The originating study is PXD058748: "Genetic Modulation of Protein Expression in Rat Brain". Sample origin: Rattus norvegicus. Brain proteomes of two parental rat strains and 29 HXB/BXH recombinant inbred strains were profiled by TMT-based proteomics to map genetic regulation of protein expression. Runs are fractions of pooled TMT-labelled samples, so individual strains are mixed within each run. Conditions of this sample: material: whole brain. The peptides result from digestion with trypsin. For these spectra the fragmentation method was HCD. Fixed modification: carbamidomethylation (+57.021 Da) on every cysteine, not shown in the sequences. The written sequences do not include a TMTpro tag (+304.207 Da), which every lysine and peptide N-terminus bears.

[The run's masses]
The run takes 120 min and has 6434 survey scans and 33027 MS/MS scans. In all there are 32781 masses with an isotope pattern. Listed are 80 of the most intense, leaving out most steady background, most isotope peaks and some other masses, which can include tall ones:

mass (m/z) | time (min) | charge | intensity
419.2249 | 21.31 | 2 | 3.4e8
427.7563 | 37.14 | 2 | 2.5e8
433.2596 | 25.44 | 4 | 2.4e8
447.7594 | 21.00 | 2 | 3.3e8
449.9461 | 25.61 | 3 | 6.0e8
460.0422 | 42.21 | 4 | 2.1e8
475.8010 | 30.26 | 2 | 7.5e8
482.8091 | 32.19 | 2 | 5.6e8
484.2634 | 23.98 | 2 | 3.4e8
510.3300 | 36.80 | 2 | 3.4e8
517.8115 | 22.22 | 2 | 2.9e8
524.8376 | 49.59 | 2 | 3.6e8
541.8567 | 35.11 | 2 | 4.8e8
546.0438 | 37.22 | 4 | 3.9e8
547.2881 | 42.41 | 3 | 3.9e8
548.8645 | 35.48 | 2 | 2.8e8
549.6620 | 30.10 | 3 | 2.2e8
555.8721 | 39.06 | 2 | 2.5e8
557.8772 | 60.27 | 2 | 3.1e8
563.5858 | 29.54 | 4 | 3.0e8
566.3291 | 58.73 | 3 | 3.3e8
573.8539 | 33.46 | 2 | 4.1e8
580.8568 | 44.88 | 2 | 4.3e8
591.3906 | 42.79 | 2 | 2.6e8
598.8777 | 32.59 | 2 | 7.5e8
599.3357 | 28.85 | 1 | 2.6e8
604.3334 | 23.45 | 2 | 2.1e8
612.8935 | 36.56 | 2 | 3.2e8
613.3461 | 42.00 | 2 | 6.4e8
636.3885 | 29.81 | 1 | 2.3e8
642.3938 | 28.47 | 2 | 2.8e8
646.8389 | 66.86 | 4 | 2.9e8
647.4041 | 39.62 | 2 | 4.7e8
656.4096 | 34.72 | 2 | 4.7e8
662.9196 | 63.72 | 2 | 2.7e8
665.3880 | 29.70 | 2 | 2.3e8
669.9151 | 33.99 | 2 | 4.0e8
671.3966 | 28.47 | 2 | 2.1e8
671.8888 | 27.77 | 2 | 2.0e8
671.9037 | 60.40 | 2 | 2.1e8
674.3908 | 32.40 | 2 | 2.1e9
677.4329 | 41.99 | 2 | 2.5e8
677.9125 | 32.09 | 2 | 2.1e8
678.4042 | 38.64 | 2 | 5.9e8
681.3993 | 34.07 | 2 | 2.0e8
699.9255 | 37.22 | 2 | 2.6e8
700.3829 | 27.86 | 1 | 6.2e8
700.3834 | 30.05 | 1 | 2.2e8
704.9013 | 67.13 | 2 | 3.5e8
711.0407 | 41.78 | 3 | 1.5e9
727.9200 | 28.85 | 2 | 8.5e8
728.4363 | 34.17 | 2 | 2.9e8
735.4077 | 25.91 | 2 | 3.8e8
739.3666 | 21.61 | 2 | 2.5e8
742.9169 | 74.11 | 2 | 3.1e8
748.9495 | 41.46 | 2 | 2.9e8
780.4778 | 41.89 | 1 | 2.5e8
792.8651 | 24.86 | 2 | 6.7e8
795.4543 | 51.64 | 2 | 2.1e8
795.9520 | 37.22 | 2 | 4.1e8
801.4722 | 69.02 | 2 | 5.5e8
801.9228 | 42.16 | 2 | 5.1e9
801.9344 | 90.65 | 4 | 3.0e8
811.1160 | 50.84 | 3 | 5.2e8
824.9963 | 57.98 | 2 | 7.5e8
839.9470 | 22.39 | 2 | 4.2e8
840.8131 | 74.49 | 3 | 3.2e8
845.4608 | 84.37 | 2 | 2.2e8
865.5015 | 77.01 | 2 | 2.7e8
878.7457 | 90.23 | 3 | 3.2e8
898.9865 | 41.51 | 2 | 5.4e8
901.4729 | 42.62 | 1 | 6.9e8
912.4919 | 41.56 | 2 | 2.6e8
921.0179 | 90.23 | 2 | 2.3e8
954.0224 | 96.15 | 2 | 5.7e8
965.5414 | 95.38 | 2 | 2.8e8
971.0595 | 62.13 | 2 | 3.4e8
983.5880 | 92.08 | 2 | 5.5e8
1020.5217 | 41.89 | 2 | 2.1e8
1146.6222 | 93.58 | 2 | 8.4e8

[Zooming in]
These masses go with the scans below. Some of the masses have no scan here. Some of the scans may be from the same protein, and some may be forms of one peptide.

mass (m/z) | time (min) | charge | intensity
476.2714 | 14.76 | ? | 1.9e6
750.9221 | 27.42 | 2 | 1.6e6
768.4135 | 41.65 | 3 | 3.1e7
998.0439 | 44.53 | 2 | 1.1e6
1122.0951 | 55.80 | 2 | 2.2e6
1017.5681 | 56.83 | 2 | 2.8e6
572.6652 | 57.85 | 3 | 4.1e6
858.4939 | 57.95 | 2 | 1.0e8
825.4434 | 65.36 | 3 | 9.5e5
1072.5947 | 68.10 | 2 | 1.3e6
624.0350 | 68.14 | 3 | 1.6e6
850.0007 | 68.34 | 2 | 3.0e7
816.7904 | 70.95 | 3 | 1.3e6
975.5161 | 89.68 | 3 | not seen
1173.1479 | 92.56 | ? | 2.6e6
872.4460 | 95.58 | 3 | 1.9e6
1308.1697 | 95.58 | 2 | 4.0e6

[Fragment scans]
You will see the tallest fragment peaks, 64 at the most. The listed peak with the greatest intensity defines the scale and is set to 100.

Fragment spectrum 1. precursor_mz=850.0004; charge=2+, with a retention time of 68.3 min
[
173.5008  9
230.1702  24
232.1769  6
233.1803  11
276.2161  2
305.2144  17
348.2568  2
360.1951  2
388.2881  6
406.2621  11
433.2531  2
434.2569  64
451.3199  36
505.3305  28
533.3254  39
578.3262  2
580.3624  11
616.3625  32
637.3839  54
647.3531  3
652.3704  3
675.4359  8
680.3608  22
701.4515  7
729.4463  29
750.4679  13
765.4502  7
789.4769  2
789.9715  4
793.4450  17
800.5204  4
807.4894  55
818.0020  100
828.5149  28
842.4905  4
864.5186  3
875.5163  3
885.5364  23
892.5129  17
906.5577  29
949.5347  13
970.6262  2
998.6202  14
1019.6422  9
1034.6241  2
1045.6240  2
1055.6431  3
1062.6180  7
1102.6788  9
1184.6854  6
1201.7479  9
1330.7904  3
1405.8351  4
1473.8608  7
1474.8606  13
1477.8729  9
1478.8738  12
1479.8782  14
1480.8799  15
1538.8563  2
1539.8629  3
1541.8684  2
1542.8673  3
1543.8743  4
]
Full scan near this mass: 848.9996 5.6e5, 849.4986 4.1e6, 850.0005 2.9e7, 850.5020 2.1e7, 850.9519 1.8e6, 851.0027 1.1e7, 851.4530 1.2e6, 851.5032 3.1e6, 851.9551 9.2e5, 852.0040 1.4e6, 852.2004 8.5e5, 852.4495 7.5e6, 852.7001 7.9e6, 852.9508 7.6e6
Candidates, best first:
1. EVM[Oxidation]IVGIGEK [almost certain, 99%]
Protein: ATP synthase F(1) complex subunit gamma, mitochondrial (Atp5f1c, P35435)
Ions assigned: 818.0020 parent-CH4SO++; 434.2569 b(1); 807.4894 y(5); 637.3839 y(3); 533.3254 b(2); 451.3199 y(1); 616.3625 b(3)-CH4SO; 906.5577 y(6); 729.4463 b(4)-CH4SO; 828.5149 b(5)-CH4SO; 505.3305 a(2); 885.5364 b(6)-CH4SO; 680.3608 b(3); 305.2144 intact tag; 793.4450 b(4); 892.5129 b(5); 998.6202 b(7)-CH4SO; 949.5347 b(6); 750.4679 y(4); 406.2621 a(1); 580.3624 y(2); 1102.6788 y(8)-CH4SO; 1201.7479 y(9)-CH4SO; 1019.6422 y(7); 1062.6180 b(7); 765.4502 a(4); 1184.6854 b(9)-CH4SO; 864.5186 a(5); 1055.6431 b(8)-CH4SO; 652.3704 a(3); 1034.6241 a(7); 360.1951 internal VM[Oxidation]I; 789.4769 y(5)-H2O

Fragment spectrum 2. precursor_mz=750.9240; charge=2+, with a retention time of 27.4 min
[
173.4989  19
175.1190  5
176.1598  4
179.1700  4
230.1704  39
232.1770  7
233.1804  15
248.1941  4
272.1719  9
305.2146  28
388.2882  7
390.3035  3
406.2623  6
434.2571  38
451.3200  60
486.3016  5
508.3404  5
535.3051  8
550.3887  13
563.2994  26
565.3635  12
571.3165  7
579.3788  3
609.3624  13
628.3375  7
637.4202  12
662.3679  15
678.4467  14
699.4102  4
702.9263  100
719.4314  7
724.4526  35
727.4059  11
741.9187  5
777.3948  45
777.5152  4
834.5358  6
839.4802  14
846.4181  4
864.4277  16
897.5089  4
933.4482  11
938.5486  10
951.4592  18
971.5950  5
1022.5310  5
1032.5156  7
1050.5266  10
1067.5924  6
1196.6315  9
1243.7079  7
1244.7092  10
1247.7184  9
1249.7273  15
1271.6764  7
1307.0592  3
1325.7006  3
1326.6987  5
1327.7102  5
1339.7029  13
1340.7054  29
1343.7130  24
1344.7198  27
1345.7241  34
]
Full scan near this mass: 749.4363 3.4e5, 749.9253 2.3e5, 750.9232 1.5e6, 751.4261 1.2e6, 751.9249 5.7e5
Candidates, best first:
1. EEVDSSVK [almost certain, 99%]
Protein: SPATS2-like protein (Spats2l, Q5U2T3)
Ions assigned: 451.3200 y(1); 777.3948 b(4); 434.2571 b(1); 724.4526 y(4); 305.2146 intact tag; 563.2994 b(2); 951.4592 b(6); 864.4277 b(5); 662.3679 b(3); 839.4802 y(5); 550.3887 y(2); 637.4202 y(3); 933.4482 b(6)-H2O; 938.5486 y(6); 1050.5266 b(7); 535.3051 a(2); 1032.5156 b(7)-H2O; 406.2623 a(1); 1067.5924 y(7); 741.9187 parent-H2O++; 1022.5310 a(7); 846.4181 b(5)-H2O

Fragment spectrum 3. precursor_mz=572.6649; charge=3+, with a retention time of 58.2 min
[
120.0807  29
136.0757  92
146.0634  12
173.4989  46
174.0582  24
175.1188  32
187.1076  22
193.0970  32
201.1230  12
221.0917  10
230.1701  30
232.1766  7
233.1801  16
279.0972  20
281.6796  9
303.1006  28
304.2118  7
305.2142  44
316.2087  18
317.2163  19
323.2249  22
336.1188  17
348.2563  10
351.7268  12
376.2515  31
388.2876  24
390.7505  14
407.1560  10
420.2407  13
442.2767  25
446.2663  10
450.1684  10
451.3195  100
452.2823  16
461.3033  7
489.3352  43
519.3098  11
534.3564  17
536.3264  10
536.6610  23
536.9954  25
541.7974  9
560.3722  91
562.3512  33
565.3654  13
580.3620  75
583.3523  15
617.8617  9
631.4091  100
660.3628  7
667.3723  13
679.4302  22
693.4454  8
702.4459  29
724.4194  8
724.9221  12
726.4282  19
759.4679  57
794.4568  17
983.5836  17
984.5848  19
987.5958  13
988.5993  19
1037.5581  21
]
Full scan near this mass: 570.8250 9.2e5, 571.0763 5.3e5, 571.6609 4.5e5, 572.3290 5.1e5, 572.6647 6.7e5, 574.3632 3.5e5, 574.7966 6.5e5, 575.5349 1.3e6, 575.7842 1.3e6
Candidates, best first:
1. ALAAAGYDVEK [almost certain, 99%]
Protein: Histone H1.4 (H1-4, P15865) (or a close relative)
Ions assigned: 631.4091 b(4); 451.3195 y(1); 136.0757 Imm-Y; 560.3722 b(3); 580.3620 y(2); 759.4679 b(6); 305.2142 intact tag; 489.3352 b(2); 562.3512 y(2)-H2O; 193.0970 internal GY-CO; 376.2515 b(1); 702.4459 b(5); 679.4302 y(3); 1037.5581 b(8); 279.0972 internal YD; 794.4568 y(4); 336.1188 internal GYD; 221.0917 internal GY; 348.2563 a(1); 407.1560 internal AGYD; 281.6796 y(2)-H2O++

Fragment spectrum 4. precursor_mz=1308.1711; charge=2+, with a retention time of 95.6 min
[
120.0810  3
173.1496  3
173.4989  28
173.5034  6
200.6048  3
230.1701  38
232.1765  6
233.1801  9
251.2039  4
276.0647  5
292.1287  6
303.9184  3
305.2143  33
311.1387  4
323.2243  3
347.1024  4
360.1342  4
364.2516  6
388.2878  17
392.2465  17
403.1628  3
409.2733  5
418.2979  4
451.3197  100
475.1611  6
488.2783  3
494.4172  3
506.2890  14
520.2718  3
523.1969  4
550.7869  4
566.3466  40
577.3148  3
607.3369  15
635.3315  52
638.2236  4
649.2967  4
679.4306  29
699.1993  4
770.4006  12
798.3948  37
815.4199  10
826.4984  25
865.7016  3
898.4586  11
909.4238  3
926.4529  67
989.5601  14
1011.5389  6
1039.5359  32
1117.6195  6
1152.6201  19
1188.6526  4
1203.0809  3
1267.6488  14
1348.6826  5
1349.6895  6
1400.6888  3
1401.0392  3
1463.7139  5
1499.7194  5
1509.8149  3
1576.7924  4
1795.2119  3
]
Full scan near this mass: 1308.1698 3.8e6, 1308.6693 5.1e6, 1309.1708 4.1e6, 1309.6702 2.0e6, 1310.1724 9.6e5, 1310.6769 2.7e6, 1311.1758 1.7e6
Candidates, best first:
1. SNEYQLIDCAQYFLDK [almost certain, 99%]
Protein: Guanine nucleotide-binding protein G(s) subunit alpha isoforms short (Gnas, P63095)
Ions assigned: 451.3197 y(1); 926.4529 b(5); 635.3315 b(3); 566.3466 y(2); 798.3948 b(4); 305.2143 intact tag; 1039.5359 b(6); 679.4306 y(3); 826.4984 y(4); 1152.6201 b(7); 392.2465 b(1); 607.3369 a(3); 989.5601 y(5); 1267.6488 b(8); 506.2890 b(2); 770.4006 a(4); 898.4586 a(5); 1117.6195 y(6); 1349.6895 y(8) isotope; 475.1611 internal DCAQ; 292.1287 internal YQ; 364.2516 a(1); 1011.5389 a(6); 1463.7139 y(9); 276.0647 internal DC; 1348.6826 y(8); 1188.6526 y(7); 347.1024 internal DCA; 360.1342 internal CAQ; 523.1969 internal CAQY; 1576.7924 y(10); 311.1387 internal YF; 909.4238 b(5)-NH3; 488.2783 b(2)-H2O; 120.0810 Imm-F

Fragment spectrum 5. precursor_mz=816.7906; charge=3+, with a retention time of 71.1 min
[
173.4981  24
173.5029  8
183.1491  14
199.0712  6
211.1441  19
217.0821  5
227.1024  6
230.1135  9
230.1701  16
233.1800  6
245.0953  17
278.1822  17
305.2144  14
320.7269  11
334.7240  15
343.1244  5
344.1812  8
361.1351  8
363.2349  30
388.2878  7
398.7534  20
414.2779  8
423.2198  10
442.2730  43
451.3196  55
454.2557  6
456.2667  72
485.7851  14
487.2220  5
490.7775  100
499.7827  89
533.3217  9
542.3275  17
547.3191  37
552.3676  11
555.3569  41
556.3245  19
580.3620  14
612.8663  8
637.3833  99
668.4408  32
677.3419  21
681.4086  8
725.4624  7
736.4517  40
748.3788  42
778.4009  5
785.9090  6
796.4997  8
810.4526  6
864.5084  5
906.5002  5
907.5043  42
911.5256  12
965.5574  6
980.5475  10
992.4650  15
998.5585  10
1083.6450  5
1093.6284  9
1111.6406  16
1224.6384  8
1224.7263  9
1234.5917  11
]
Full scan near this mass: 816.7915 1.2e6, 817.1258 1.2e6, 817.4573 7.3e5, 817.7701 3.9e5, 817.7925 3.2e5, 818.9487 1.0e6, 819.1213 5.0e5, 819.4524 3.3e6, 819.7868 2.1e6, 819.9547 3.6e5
Candidates, best first:
1. HLIGADSLIGSDTQVGEK [almost certain, 99%]
Protein: Translation initiation factor eIF2B subunit gamma (Eif2b3, P70541)
Ions assigned: 490.7775 b(7)-H2O++; 637.3833 y(3); 499.7827 b(7)++; 456.2667 b(6)++; 451.3196 y(1); 442.2730 b(1); 555.3569 b(2); 736.4517 y(4); 547.3191 b(8)-H2O++; 668.4408 b(3); 363.2349 b(4)++; 398.7534 b(5)++; 556.3245 b(8)++; 278.1822 b(2)++; 1111.6406 b(8); 334.7240 b(3)++; 580.3620 y(2); 305.2144 intact tag; 911.5256 b(6); 998.5585 b(7); 980.5475 b(7)-H2O; 230.1135 internal TQ; 1093.6284 b(8)-H2O; 1224.7263 b(9); 361.1351 internal GSDT; 796.4997 b(5); 612.8663 b(9)++; 1224.6384 y(9); 414.2779 a(1); 725.4624 b(4); 965.5574 y(6); 199.0712 internal DT-H2O; 1083.6450 a(8); 906.5002 b(15)++; 217.0821 internal DT; 864.5084 y(5)

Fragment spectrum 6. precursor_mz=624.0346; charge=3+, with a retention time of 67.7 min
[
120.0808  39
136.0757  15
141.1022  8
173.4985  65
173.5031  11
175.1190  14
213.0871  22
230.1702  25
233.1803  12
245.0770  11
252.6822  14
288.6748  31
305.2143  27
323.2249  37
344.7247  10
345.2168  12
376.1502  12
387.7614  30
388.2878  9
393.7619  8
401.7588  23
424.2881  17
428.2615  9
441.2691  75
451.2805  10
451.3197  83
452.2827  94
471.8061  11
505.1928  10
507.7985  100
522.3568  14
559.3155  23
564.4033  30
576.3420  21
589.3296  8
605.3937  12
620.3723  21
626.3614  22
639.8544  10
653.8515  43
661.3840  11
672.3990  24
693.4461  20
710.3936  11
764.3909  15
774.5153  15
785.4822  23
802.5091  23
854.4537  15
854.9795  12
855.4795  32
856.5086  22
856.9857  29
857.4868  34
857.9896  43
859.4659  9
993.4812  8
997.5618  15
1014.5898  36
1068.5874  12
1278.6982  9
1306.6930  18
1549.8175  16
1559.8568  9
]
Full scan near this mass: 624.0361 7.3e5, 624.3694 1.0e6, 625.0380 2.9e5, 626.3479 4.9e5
Candidates, best first:
1. RDILPDYELK [almost certain, 99%]
Protein: Gamma-aminobutyric acid type B receptor subunit 1 (Gabbr1, Q9Z0U4)
Ions assigned: 507.7985 b(6)++; 451.3197 y(1); 653.8515 b(8)++; 1014.5898 b(6); 288.6748 b(2)++; 564.4033 y(2); 305.2143 intact tag; 672.3990 b(3)-NH3; 785.4822 b(4)-NH3; 802.5091 b(4); 559.3155 b(2)-NH3; 401.7588 b(4)++; 856.5086 y(4); 576.3420 b(2); 693.4461 y(3); 1306.6930 b(8); 997.5618 b(6)-NH3; 774.5153 a(4); 136.0757 Imm-Y; 376.1502 internal PDY; 345.2168 b(3)++; 1068.5874 y(6); 710.3936 b(9)++; 505.1928 internal PDYE; 1278.6982 a(8); 589.3296 b(7)++

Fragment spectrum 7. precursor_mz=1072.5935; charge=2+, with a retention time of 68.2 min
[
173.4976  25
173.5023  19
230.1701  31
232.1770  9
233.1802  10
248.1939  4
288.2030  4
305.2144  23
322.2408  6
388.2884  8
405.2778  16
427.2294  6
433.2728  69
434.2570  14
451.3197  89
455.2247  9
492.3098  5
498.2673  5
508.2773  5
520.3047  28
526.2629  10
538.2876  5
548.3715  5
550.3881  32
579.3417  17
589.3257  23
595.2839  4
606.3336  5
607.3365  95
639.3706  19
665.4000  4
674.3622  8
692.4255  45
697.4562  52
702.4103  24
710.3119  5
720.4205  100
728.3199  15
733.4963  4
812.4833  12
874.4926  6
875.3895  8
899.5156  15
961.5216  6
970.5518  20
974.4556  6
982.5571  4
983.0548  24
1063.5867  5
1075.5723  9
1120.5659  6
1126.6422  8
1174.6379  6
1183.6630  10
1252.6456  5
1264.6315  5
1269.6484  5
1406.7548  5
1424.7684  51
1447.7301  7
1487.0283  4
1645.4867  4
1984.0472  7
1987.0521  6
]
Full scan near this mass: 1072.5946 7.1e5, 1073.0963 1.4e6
Candidates, best first:
1. QSSLPGSGGVASDFVK [almost certain, 99%]
Protein: non-specific serine/threonine protein kinase (Wnk2, A0A0G2KAS8)
Ions assigned: 720.4205 b(4); 607.3365 b(3); 451.3197 y(1); 433.2728 b(1); 697.4562 y(3); 1424.7684 y(12); 692.4255 a(4); 550.3881 y(2); 520.3047 b(2); 702.4103 b(4)-H2O; 589.3257 b(3)-H2O; 305.2144 intact tag; 970.5518 y(6); 579.3417 a(3); 405.2778 a(1); 899.5156 y(5); 812.4833 y(4); 1183.6630 y(9); 455.2247 internal PGSGGV; 1075.5723 b(9); 1126.6422 y(8); 1447.7301 b(13); 1174.6379 b(10); 874.4926 b(6); 961.5216 b(7); 1406.7548 y(12)-H2O; 492.3098 a(2); 1063.5867 parent-H2O++

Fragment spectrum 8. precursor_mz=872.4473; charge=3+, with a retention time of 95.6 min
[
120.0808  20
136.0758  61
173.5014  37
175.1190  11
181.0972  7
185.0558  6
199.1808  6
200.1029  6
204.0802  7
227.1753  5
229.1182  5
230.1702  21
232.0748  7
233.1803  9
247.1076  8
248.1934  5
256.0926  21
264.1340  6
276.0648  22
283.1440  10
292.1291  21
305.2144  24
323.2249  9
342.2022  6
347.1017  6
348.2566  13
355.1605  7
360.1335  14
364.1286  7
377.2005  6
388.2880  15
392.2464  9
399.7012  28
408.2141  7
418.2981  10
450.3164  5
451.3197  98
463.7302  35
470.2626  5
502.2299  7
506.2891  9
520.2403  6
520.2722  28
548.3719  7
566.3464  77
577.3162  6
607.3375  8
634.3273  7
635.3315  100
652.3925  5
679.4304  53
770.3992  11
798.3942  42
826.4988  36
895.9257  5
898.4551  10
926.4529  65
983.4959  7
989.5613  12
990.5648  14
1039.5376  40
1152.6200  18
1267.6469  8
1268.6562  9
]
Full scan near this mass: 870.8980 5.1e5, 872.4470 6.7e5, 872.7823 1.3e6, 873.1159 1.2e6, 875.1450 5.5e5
The same neutral mass as scan 4, in a different charge state and at about the same time. Shared peaks include scan 4's b(6), b(7), b(8), y(1), y(2), y(3), y(4) and y(5).
Candidates, best first:
1. SNEYQLIDCAQYFLDK [almost certain, 99%]
Protein: Guanine nucleotide-binding protein G(s) subunit alpha isoforms short (Gnas, P63095)
Ions assigned: 635.3315 b(3); 451.3197 y(1); 566.3464 y(2); 926.4529 b(5); 136.0758 Imm-Y; 679.4304 y(3); 798.3942 b(4); 1039.5376 b(6); 826.4988 y(4); 305.2144 intact tag; 276.0648 internal DC; 292.1291 internal YQ; 120.0808 Imm-F; 1152.6200 b(7); 990.5648 y(5) isotope; 360.1335 internal CAQ; 989.5613 y(5); 770.3992 a(4); 898.4551 a(5); 392.2464 b(1); 1268.6562 b(8) isotope; 506.2891 b(2); 1267.6469 b(8); 607.3375 a(3); 232.0748 internal CA; 502.2299 internal LIDC; 204.0802 internal CA-CO; 347.1017 internal DCA; 200.1029 internal AQ; 342.2022 internal LID; 199.1808 internal LI-CO; 264.1340 internal YQ-CO; 227.1753 internal LI; 470.2626 internal QLID; 229.1182 internal ID

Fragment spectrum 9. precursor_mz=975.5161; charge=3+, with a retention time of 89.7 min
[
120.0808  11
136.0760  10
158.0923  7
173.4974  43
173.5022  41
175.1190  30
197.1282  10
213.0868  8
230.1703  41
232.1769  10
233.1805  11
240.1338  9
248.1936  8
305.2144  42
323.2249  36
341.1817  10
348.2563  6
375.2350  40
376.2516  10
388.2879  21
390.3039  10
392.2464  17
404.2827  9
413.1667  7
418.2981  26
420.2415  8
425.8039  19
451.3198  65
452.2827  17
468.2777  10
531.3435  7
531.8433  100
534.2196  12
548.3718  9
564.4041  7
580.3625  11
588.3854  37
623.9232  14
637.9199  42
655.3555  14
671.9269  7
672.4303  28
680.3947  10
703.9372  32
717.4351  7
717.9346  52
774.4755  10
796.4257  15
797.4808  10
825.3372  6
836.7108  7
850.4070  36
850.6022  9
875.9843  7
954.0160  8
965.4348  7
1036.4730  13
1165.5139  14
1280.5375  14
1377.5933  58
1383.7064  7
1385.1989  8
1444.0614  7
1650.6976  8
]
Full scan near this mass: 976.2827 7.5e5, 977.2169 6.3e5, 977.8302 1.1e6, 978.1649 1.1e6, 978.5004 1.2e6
Candidates, best first:
1. LKPDIVCIPDEADMGTADSLR [almost certain, 99%]
Protein: Translation initiation factor eIF2B subunit gamma (Eif2b3, P70541)
Ions assigned: 531.8433 b(4)++; 1377.5933 y(13); 717.9346 b(7)++; 305.2144 intact tag; 637.9199 b(6)++; 375.2350 y(3); 588.3854 b(5)++; 850.4070 y(8); 175.1190 y(1); 418.2981 b(1); 425.8039 b(2)++; 1165.5139 y(11); 1280.5375 y(12); 1036.4730 y(10); 774.4755 b(8)++; 390.3039 a(1); 850.6022 b(2); 213.0868 internal PD; 1650.6976 y(15); 158.0923 y(1)-NH3; 965.4348 y(9); 413.1667 internal PDEA

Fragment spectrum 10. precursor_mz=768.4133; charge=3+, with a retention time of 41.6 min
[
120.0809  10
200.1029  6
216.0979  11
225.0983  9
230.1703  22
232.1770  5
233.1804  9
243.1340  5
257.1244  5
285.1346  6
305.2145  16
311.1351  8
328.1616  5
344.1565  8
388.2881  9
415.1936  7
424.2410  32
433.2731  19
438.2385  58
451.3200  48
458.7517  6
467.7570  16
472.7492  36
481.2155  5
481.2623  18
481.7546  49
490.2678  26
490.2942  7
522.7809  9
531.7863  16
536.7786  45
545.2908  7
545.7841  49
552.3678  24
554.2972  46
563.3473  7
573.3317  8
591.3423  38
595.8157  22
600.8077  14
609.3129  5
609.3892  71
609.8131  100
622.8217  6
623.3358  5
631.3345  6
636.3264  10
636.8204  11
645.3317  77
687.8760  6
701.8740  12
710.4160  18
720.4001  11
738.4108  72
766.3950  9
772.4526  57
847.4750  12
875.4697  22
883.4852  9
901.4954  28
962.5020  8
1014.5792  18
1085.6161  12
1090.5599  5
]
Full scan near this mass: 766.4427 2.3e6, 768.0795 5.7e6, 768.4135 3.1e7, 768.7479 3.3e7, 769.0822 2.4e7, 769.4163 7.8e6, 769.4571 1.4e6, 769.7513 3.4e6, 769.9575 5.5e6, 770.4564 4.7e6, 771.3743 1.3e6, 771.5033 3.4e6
Candidates, best first:
1. QGTFHSQQALEYGTK [almost certain, 99%]
Protein: Succinate--CoA ligase [ADP/GDP-forming] subunit alpha, mitochondrial (Suclg1, P13086)
Ions assigned: 609.8131 b(8)++; 645.3317 b(9)++; 738.4108 b(4); 609.3892 y(3); 438.2385 b(5)++; 772.4526 y(4); 545.7841 b(7)++; 481.7546 b(6)++; 451.3200 y(1); 536.7786 b(7)-H2O++; 591.3423 b(3); 472.7492 b(6)-H2O++; 901.4954 y(5); 552.3678 y(2); 875.4697 b(5); 433.2731 b(1); 1014.5792 y(6); 710.4160 a(4); 305.2145 intact tag; 600.8077 b(8)-H2O++; 701.8740 b(10)++; 1085.6161 y(7); 847.4750 a(5); 216.0979 internal SQ; 636.8204 b(9)-NH3++; 720.4001 b(4)-H2O; 636.3264 b(9)-H2O++; 120.0809 Imm-F; 766.3950 b(11)++; 883.4852 y(5)-H2O; 225.0983 internal HS; 344.1565 internal SQQ; 573.3317 b(3)-H2O; 962.5020 b(6); 563.3473 a(3); 490.2942 b(2); 415.1936 internal SQQA; 200.1029 internal QA; 285.1346 internal FH; 257.1244 internal QQ; 481.2155 internal HSQQ; 328.1616 internal QQA; 243.1340 internal LE; 1090.5599 b(7)

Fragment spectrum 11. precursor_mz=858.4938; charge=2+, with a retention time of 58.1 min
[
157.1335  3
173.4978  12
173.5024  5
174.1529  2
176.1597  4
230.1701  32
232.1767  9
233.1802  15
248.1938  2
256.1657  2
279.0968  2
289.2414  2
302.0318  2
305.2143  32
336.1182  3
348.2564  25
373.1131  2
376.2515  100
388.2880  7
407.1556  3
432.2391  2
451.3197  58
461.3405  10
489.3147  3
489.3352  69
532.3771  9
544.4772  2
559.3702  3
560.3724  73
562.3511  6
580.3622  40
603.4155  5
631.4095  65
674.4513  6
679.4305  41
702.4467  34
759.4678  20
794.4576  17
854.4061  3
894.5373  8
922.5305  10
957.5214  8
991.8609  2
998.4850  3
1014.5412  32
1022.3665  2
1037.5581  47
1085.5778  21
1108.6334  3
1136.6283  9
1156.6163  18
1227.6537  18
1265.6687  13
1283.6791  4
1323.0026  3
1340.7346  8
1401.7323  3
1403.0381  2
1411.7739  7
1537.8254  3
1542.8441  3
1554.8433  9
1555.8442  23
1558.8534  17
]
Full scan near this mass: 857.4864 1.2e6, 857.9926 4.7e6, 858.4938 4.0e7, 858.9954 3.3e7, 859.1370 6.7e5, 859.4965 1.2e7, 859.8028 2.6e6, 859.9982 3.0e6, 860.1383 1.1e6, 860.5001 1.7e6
Same neutral mass as scan 3, at another charge and at about the same time. Shared peaks include scan 3's b(4), b(5), b(6), b(8), y(1), y(2), y(3) and y(4).
Candidates, best first:
1. ALAAAGYDVEK [almost certain, 99%]
Protein: Histone H1.4 (H1-4, P15865) (or a close relative)
Ions assigned: 376.2515 b(1); 560.3724 b(3); 489.3352 b(2); 631.4095 b(4); 451.3197 y(1); 1037.5581 b(8); 679.4305 y(3); 580.3622 y(2); 702.4467 b(5); 305.2143 intact tag; 1014.5412 y(6); 348.2564 a(1); 1085.5778 y(7); 759.4678 b(6); 1227.6537 y(9); 1156.6163 y(8); 794.4576 y(4); 1265.6687 b(10); 922.5305 b(7); 461.3405 a(2); 532.3771 a(3); 1136.6283 b(9); 957.5214 y(5); 894.5373 a(7); 1340.7346 y(10); 674.4513 a(5); 562.3511 y(2)-H2O; 603.4155 a(4); 1108.6334 a(9); 336.1182 internal GYD; 407.1556 internal AGYD; 279.0968 internal YD; 256.1657 internal LAA

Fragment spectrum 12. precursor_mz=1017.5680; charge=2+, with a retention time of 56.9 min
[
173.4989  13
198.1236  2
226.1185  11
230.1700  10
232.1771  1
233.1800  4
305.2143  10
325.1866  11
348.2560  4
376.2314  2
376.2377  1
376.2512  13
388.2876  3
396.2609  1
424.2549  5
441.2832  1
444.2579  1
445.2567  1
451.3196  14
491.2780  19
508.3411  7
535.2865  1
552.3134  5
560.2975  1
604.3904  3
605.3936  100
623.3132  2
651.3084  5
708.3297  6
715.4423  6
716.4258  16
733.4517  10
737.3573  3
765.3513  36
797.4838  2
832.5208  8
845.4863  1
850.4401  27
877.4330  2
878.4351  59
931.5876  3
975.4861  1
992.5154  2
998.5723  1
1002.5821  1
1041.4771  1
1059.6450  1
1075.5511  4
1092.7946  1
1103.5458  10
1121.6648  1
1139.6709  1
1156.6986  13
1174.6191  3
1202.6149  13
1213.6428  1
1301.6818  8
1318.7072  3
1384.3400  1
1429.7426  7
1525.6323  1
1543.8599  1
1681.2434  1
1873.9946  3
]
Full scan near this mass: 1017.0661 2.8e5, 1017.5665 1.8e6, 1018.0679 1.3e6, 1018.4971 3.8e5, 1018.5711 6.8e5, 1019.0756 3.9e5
Candidates, best first:
1. ADCGGLPQVVQPGK [almost certain, 99%]
Protein: Protein NDRG3 (Ndrg3, Q6AYR2)
Ions assigned: 605.3936 y(3); 878.4351 b(6); 765.3513 b(5); 850.4401 a(6); 491.2780 b(2); 716.4258 y(4)-NH3; 451.3196 y(1); 1156.6986 y(8); 376.2512 b(1); 1202.6149 b(9); 226.1185 internal PQ; 325.1866 internal PQV; 305.2143 intact tag; 733.4517 y(4); 1103.5458 b(8); 832.5208 y(5); 1301.6818 b(10); 1429.7426 b(11); 508.3411 y(2); 708.3297 b(4); 715.4423 y(4)-H2O; 424.2549 internal PQVV; 651.3084 b(3); 552.3134 internal PQVVQ; 348.2560 a(1); 1075.5511 a(8); 931.5876 y(6); 737.3573 a(5); 1174.6191 a(9); 623.3132 a(3); 198.1236 internal PQ-CO; 1139.6709 y(8)-NH3; 1059.6450 y(7); 975.4861 b(7); 1543.8599 y(12)

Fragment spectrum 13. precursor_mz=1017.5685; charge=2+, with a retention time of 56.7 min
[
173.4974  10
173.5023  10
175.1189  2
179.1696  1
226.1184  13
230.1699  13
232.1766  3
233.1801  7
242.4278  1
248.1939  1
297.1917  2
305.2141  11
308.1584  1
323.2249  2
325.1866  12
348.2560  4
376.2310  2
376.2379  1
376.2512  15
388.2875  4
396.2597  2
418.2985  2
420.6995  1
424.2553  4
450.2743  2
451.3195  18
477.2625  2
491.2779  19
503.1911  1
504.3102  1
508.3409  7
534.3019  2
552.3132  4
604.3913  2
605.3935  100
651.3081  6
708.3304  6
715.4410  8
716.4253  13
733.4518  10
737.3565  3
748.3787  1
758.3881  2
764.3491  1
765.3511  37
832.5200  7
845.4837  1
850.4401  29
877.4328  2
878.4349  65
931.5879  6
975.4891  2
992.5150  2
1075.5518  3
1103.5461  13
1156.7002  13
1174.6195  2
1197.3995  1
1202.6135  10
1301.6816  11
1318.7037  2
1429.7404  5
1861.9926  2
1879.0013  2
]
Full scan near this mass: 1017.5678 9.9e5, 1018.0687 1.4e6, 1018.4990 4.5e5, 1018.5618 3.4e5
Same precursor as scan 12 and at about the same time. The peaks in common include scan 12's b(11), y(1), y(2), y(3), y(4), y(5), y(6) and y(8).
Candidates, best first:
1. ADCGGLPQVVQPGK [almost certain, 99%]
Protein: Protein NDRG3 (Ndrg3, Q6AYR2)
Ions assigned: 605.3935 y(3); 878.4349 b(6); 765.3511 b(5); 850.4401 a(6); 491.2779 b(2); 451.3195 y(1); 376.2512 b(1); 716.4253 y(4)-NH3; 1156.7002 y(8); 1103.5461 b(8); 226.1184 internal PQ; 325.1866 internal PQV; 1301.6816 b(10); 305.2141 intact tag; 1202.6135 b(9); 733.4518 y(4); 715.4410 y(4)-H2O; 508.3409 y(2); 832.5200 y(5); 651.3081 b(3); 931.5879 y(6); 708.3304 b(4); 1429.7404 b(11); 552.3132 internal PQVVQ; 424.2553 internal PQVV; 348.2560 a(1); 1075.5518 a(8); 737.3565 a(5); 1174.6195 a(9); 975.4891 b(7)

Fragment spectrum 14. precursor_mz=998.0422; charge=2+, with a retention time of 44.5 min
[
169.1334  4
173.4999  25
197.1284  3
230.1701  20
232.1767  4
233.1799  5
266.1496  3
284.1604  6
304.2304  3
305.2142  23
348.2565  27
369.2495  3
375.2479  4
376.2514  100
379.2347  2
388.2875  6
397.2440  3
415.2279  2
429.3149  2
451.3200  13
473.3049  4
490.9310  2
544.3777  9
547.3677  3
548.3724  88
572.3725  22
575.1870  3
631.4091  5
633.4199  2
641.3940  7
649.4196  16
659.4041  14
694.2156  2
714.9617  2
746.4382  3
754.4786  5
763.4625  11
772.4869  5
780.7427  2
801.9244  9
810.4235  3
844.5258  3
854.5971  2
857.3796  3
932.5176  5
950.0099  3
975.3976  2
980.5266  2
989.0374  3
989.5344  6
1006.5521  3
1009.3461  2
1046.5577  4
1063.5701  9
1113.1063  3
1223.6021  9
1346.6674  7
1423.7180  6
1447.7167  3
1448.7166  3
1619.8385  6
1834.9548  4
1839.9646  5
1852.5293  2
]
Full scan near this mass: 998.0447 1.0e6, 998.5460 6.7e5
Candidates, best first:
1. APVSICGGGENTPK [almost certain, 99%]
Protein: RING-type E3 ubiquitin transferase (Pja1, A0A8I6AEG5)
Ions assigned: 376.2514 b(1); 548.3724 y(2); 348.2565 a(1); 305.2142 intact tag; 572.3725 b(3); 649.4196 y(3); 659.4041 b(4); 451.3200 y(1); 763.4625 y(4); 1063.5701 y(8); 544.3777 a(3); 1223.6021 y(9); 641.3940 b(4)-H2O; 1346.6674 b(11); 989.5344 b(7); 1619.8385 y(13); 1423.7180 y(11); 284.1604 internal PVS; 772.4869 b(5); 631.4091 y(3)-H2O; 932.5176 b(6); 754.4786 b(5)-H2O; 1046.5577 b(8); 473.3049 b(2); 169.1334 internal PV-CO; 266.1496 internal PVS-H2O; 1006.5521 y(7); 1448.7166 b(12) isotope; 810.4235 y(13)++; 197.1284 internal PV; 746.4382 y(4)-NH3; 397.2440 internal PVSI; 1447.7167 b(12); 989.0374 parent-H2O++

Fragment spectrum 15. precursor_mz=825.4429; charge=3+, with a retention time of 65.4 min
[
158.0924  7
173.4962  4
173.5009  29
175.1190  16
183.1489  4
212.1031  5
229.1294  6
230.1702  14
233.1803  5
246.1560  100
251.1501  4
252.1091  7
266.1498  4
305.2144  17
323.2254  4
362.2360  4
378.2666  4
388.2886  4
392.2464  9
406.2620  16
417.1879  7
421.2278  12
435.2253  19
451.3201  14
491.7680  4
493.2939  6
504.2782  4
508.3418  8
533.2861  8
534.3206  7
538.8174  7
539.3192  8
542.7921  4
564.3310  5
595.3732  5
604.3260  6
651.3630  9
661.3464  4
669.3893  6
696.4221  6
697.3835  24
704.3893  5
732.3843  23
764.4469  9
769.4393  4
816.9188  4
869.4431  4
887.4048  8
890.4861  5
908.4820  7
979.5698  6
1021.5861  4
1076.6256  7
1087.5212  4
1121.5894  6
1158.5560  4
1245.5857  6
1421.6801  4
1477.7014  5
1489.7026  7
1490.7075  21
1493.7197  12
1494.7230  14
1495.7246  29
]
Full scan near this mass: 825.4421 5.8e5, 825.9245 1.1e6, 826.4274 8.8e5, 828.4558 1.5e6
Candidates, best first:
1. SPDGAHLTWEPPSVTSGK [almost certain, 99%]
Protein: Host cell factor 1 (Hcfc1, D3ZN95)
Ions assigned: 732.3843 b(5); 435.2253 b(6)++; 305.2144 intact tag; 451.3201 y(1); 392.2464 b(1); 533.2861 b(8)-H2O++; 539.3192 y(8)++ isotope; 508.3418 y(2); 538.8174 y(8)++; 1076.6256 y(8); 696.4221 y(4); 604.3260 b(3); 979.5698 y(7); 595.3732 y(3); 704.3893 a(5); 661.3464 b(4); 491.7680 b(7)++; 869.4431 b(6)

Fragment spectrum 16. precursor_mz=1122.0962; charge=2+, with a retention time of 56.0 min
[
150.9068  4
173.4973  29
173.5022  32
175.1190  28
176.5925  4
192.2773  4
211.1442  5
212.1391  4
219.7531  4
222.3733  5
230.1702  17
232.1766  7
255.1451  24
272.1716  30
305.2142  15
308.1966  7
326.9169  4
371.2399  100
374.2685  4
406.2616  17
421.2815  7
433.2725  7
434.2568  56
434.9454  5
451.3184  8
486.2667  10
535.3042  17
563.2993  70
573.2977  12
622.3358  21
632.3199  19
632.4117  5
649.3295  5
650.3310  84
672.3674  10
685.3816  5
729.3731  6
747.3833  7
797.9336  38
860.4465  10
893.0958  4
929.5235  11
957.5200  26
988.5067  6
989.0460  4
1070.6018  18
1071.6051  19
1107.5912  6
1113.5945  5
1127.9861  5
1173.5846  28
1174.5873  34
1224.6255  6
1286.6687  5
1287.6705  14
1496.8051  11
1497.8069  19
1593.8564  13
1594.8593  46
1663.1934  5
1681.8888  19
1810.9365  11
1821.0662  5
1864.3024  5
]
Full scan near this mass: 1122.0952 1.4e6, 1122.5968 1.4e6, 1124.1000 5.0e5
Candidates, best first:
1. EESPPLIGQQSTVSDVPR [almost certain, 99%]
Protein: Fibronectin (Fn1, P04937)
Ions assigned: 371.2399 y(3); 650.3310 b(3); 563.2993 b(2); 434.2568 b(1); 1174.5873 y(11) isotope; 272.1716 y(2); 175.1190 y(1); 1173.5846 y(11); 957.5200 b(6); 255.1451 y(2)-NH3; 622.3358 a(3); 1071.6051 b(7) isotope; 632.3199 b(3)-H2O; 1497.8069 y(14) isotope; 1070.6018 b(7); 535.3042 a(2); 406.2616 a(1); 305.2142 intact tag; 1593.8564 y(15); 573.2977 y(5); 1496.8051 y(14); 929.5235 a(6); 860.4465 y(8); 486.2667 y(4); 672.3674 y(6); 308.1966 internal PPL; 421.2815 internal PPLI; 747.3833 b(4); 729.3731 b(4)-H2O; 988.5067 y(9); 211.1442 internal PL; 1286.6687 y(12)

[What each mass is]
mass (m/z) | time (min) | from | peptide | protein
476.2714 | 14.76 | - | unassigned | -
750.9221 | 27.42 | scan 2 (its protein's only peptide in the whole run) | EEVDSSVK | Spats2l (rests on one peptide)
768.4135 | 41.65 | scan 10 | QGTFHSQQALEYGTK | Suclg1
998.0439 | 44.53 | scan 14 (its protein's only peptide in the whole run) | APVSICGGGENTPK | Pja1 (rests on one peptide)
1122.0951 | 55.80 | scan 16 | EESPPLIGQQSTVSDVPR | Fn1
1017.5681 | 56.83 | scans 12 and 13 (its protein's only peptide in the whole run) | ADCGGLPQVVQPGK | Ndrg3 (rests on one peptide)
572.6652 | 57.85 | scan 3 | ALAAAGYDVEK | H1-4 (or a close relative)
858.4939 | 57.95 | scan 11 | ALAAAGYDVEK | H1-4 (or a close relative)
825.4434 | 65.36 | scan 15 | SPDGAHLTWEPPSVTSGK | Hcfc1
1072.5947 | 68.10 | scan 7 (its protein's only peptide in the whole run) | QSSLPGSGGVASDFVK | Wnk2 (rests on one peptide)
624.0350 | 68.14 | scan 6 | RDILPDYELK | Gabbr1
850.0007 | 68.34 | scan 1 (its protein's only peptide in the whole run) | EVM[Oxidation]IVGIGEK | Atp5f1c (rests on one peptide)
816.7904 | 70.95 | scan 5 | HLIGADSLIGSDTQVGEK | Eif2b3
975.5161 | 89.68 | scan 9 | LKPDIVCIPDEADMGTADSLR | Eif2b3
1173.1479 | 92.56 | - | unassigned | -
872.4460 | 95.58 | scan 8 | SNEYQLIDCAQYFLDK | Gnas
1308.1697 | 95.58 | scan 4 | SNEYQLIDCAQYFLDK | Gnas

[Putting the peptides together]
- Scans 5 and 9: 2 peptides of Translation initiation factor eIF2B subunit gamma (Eif2b3, P70541). These scans cover residues 71-91 and 350-367 of its 452 residues.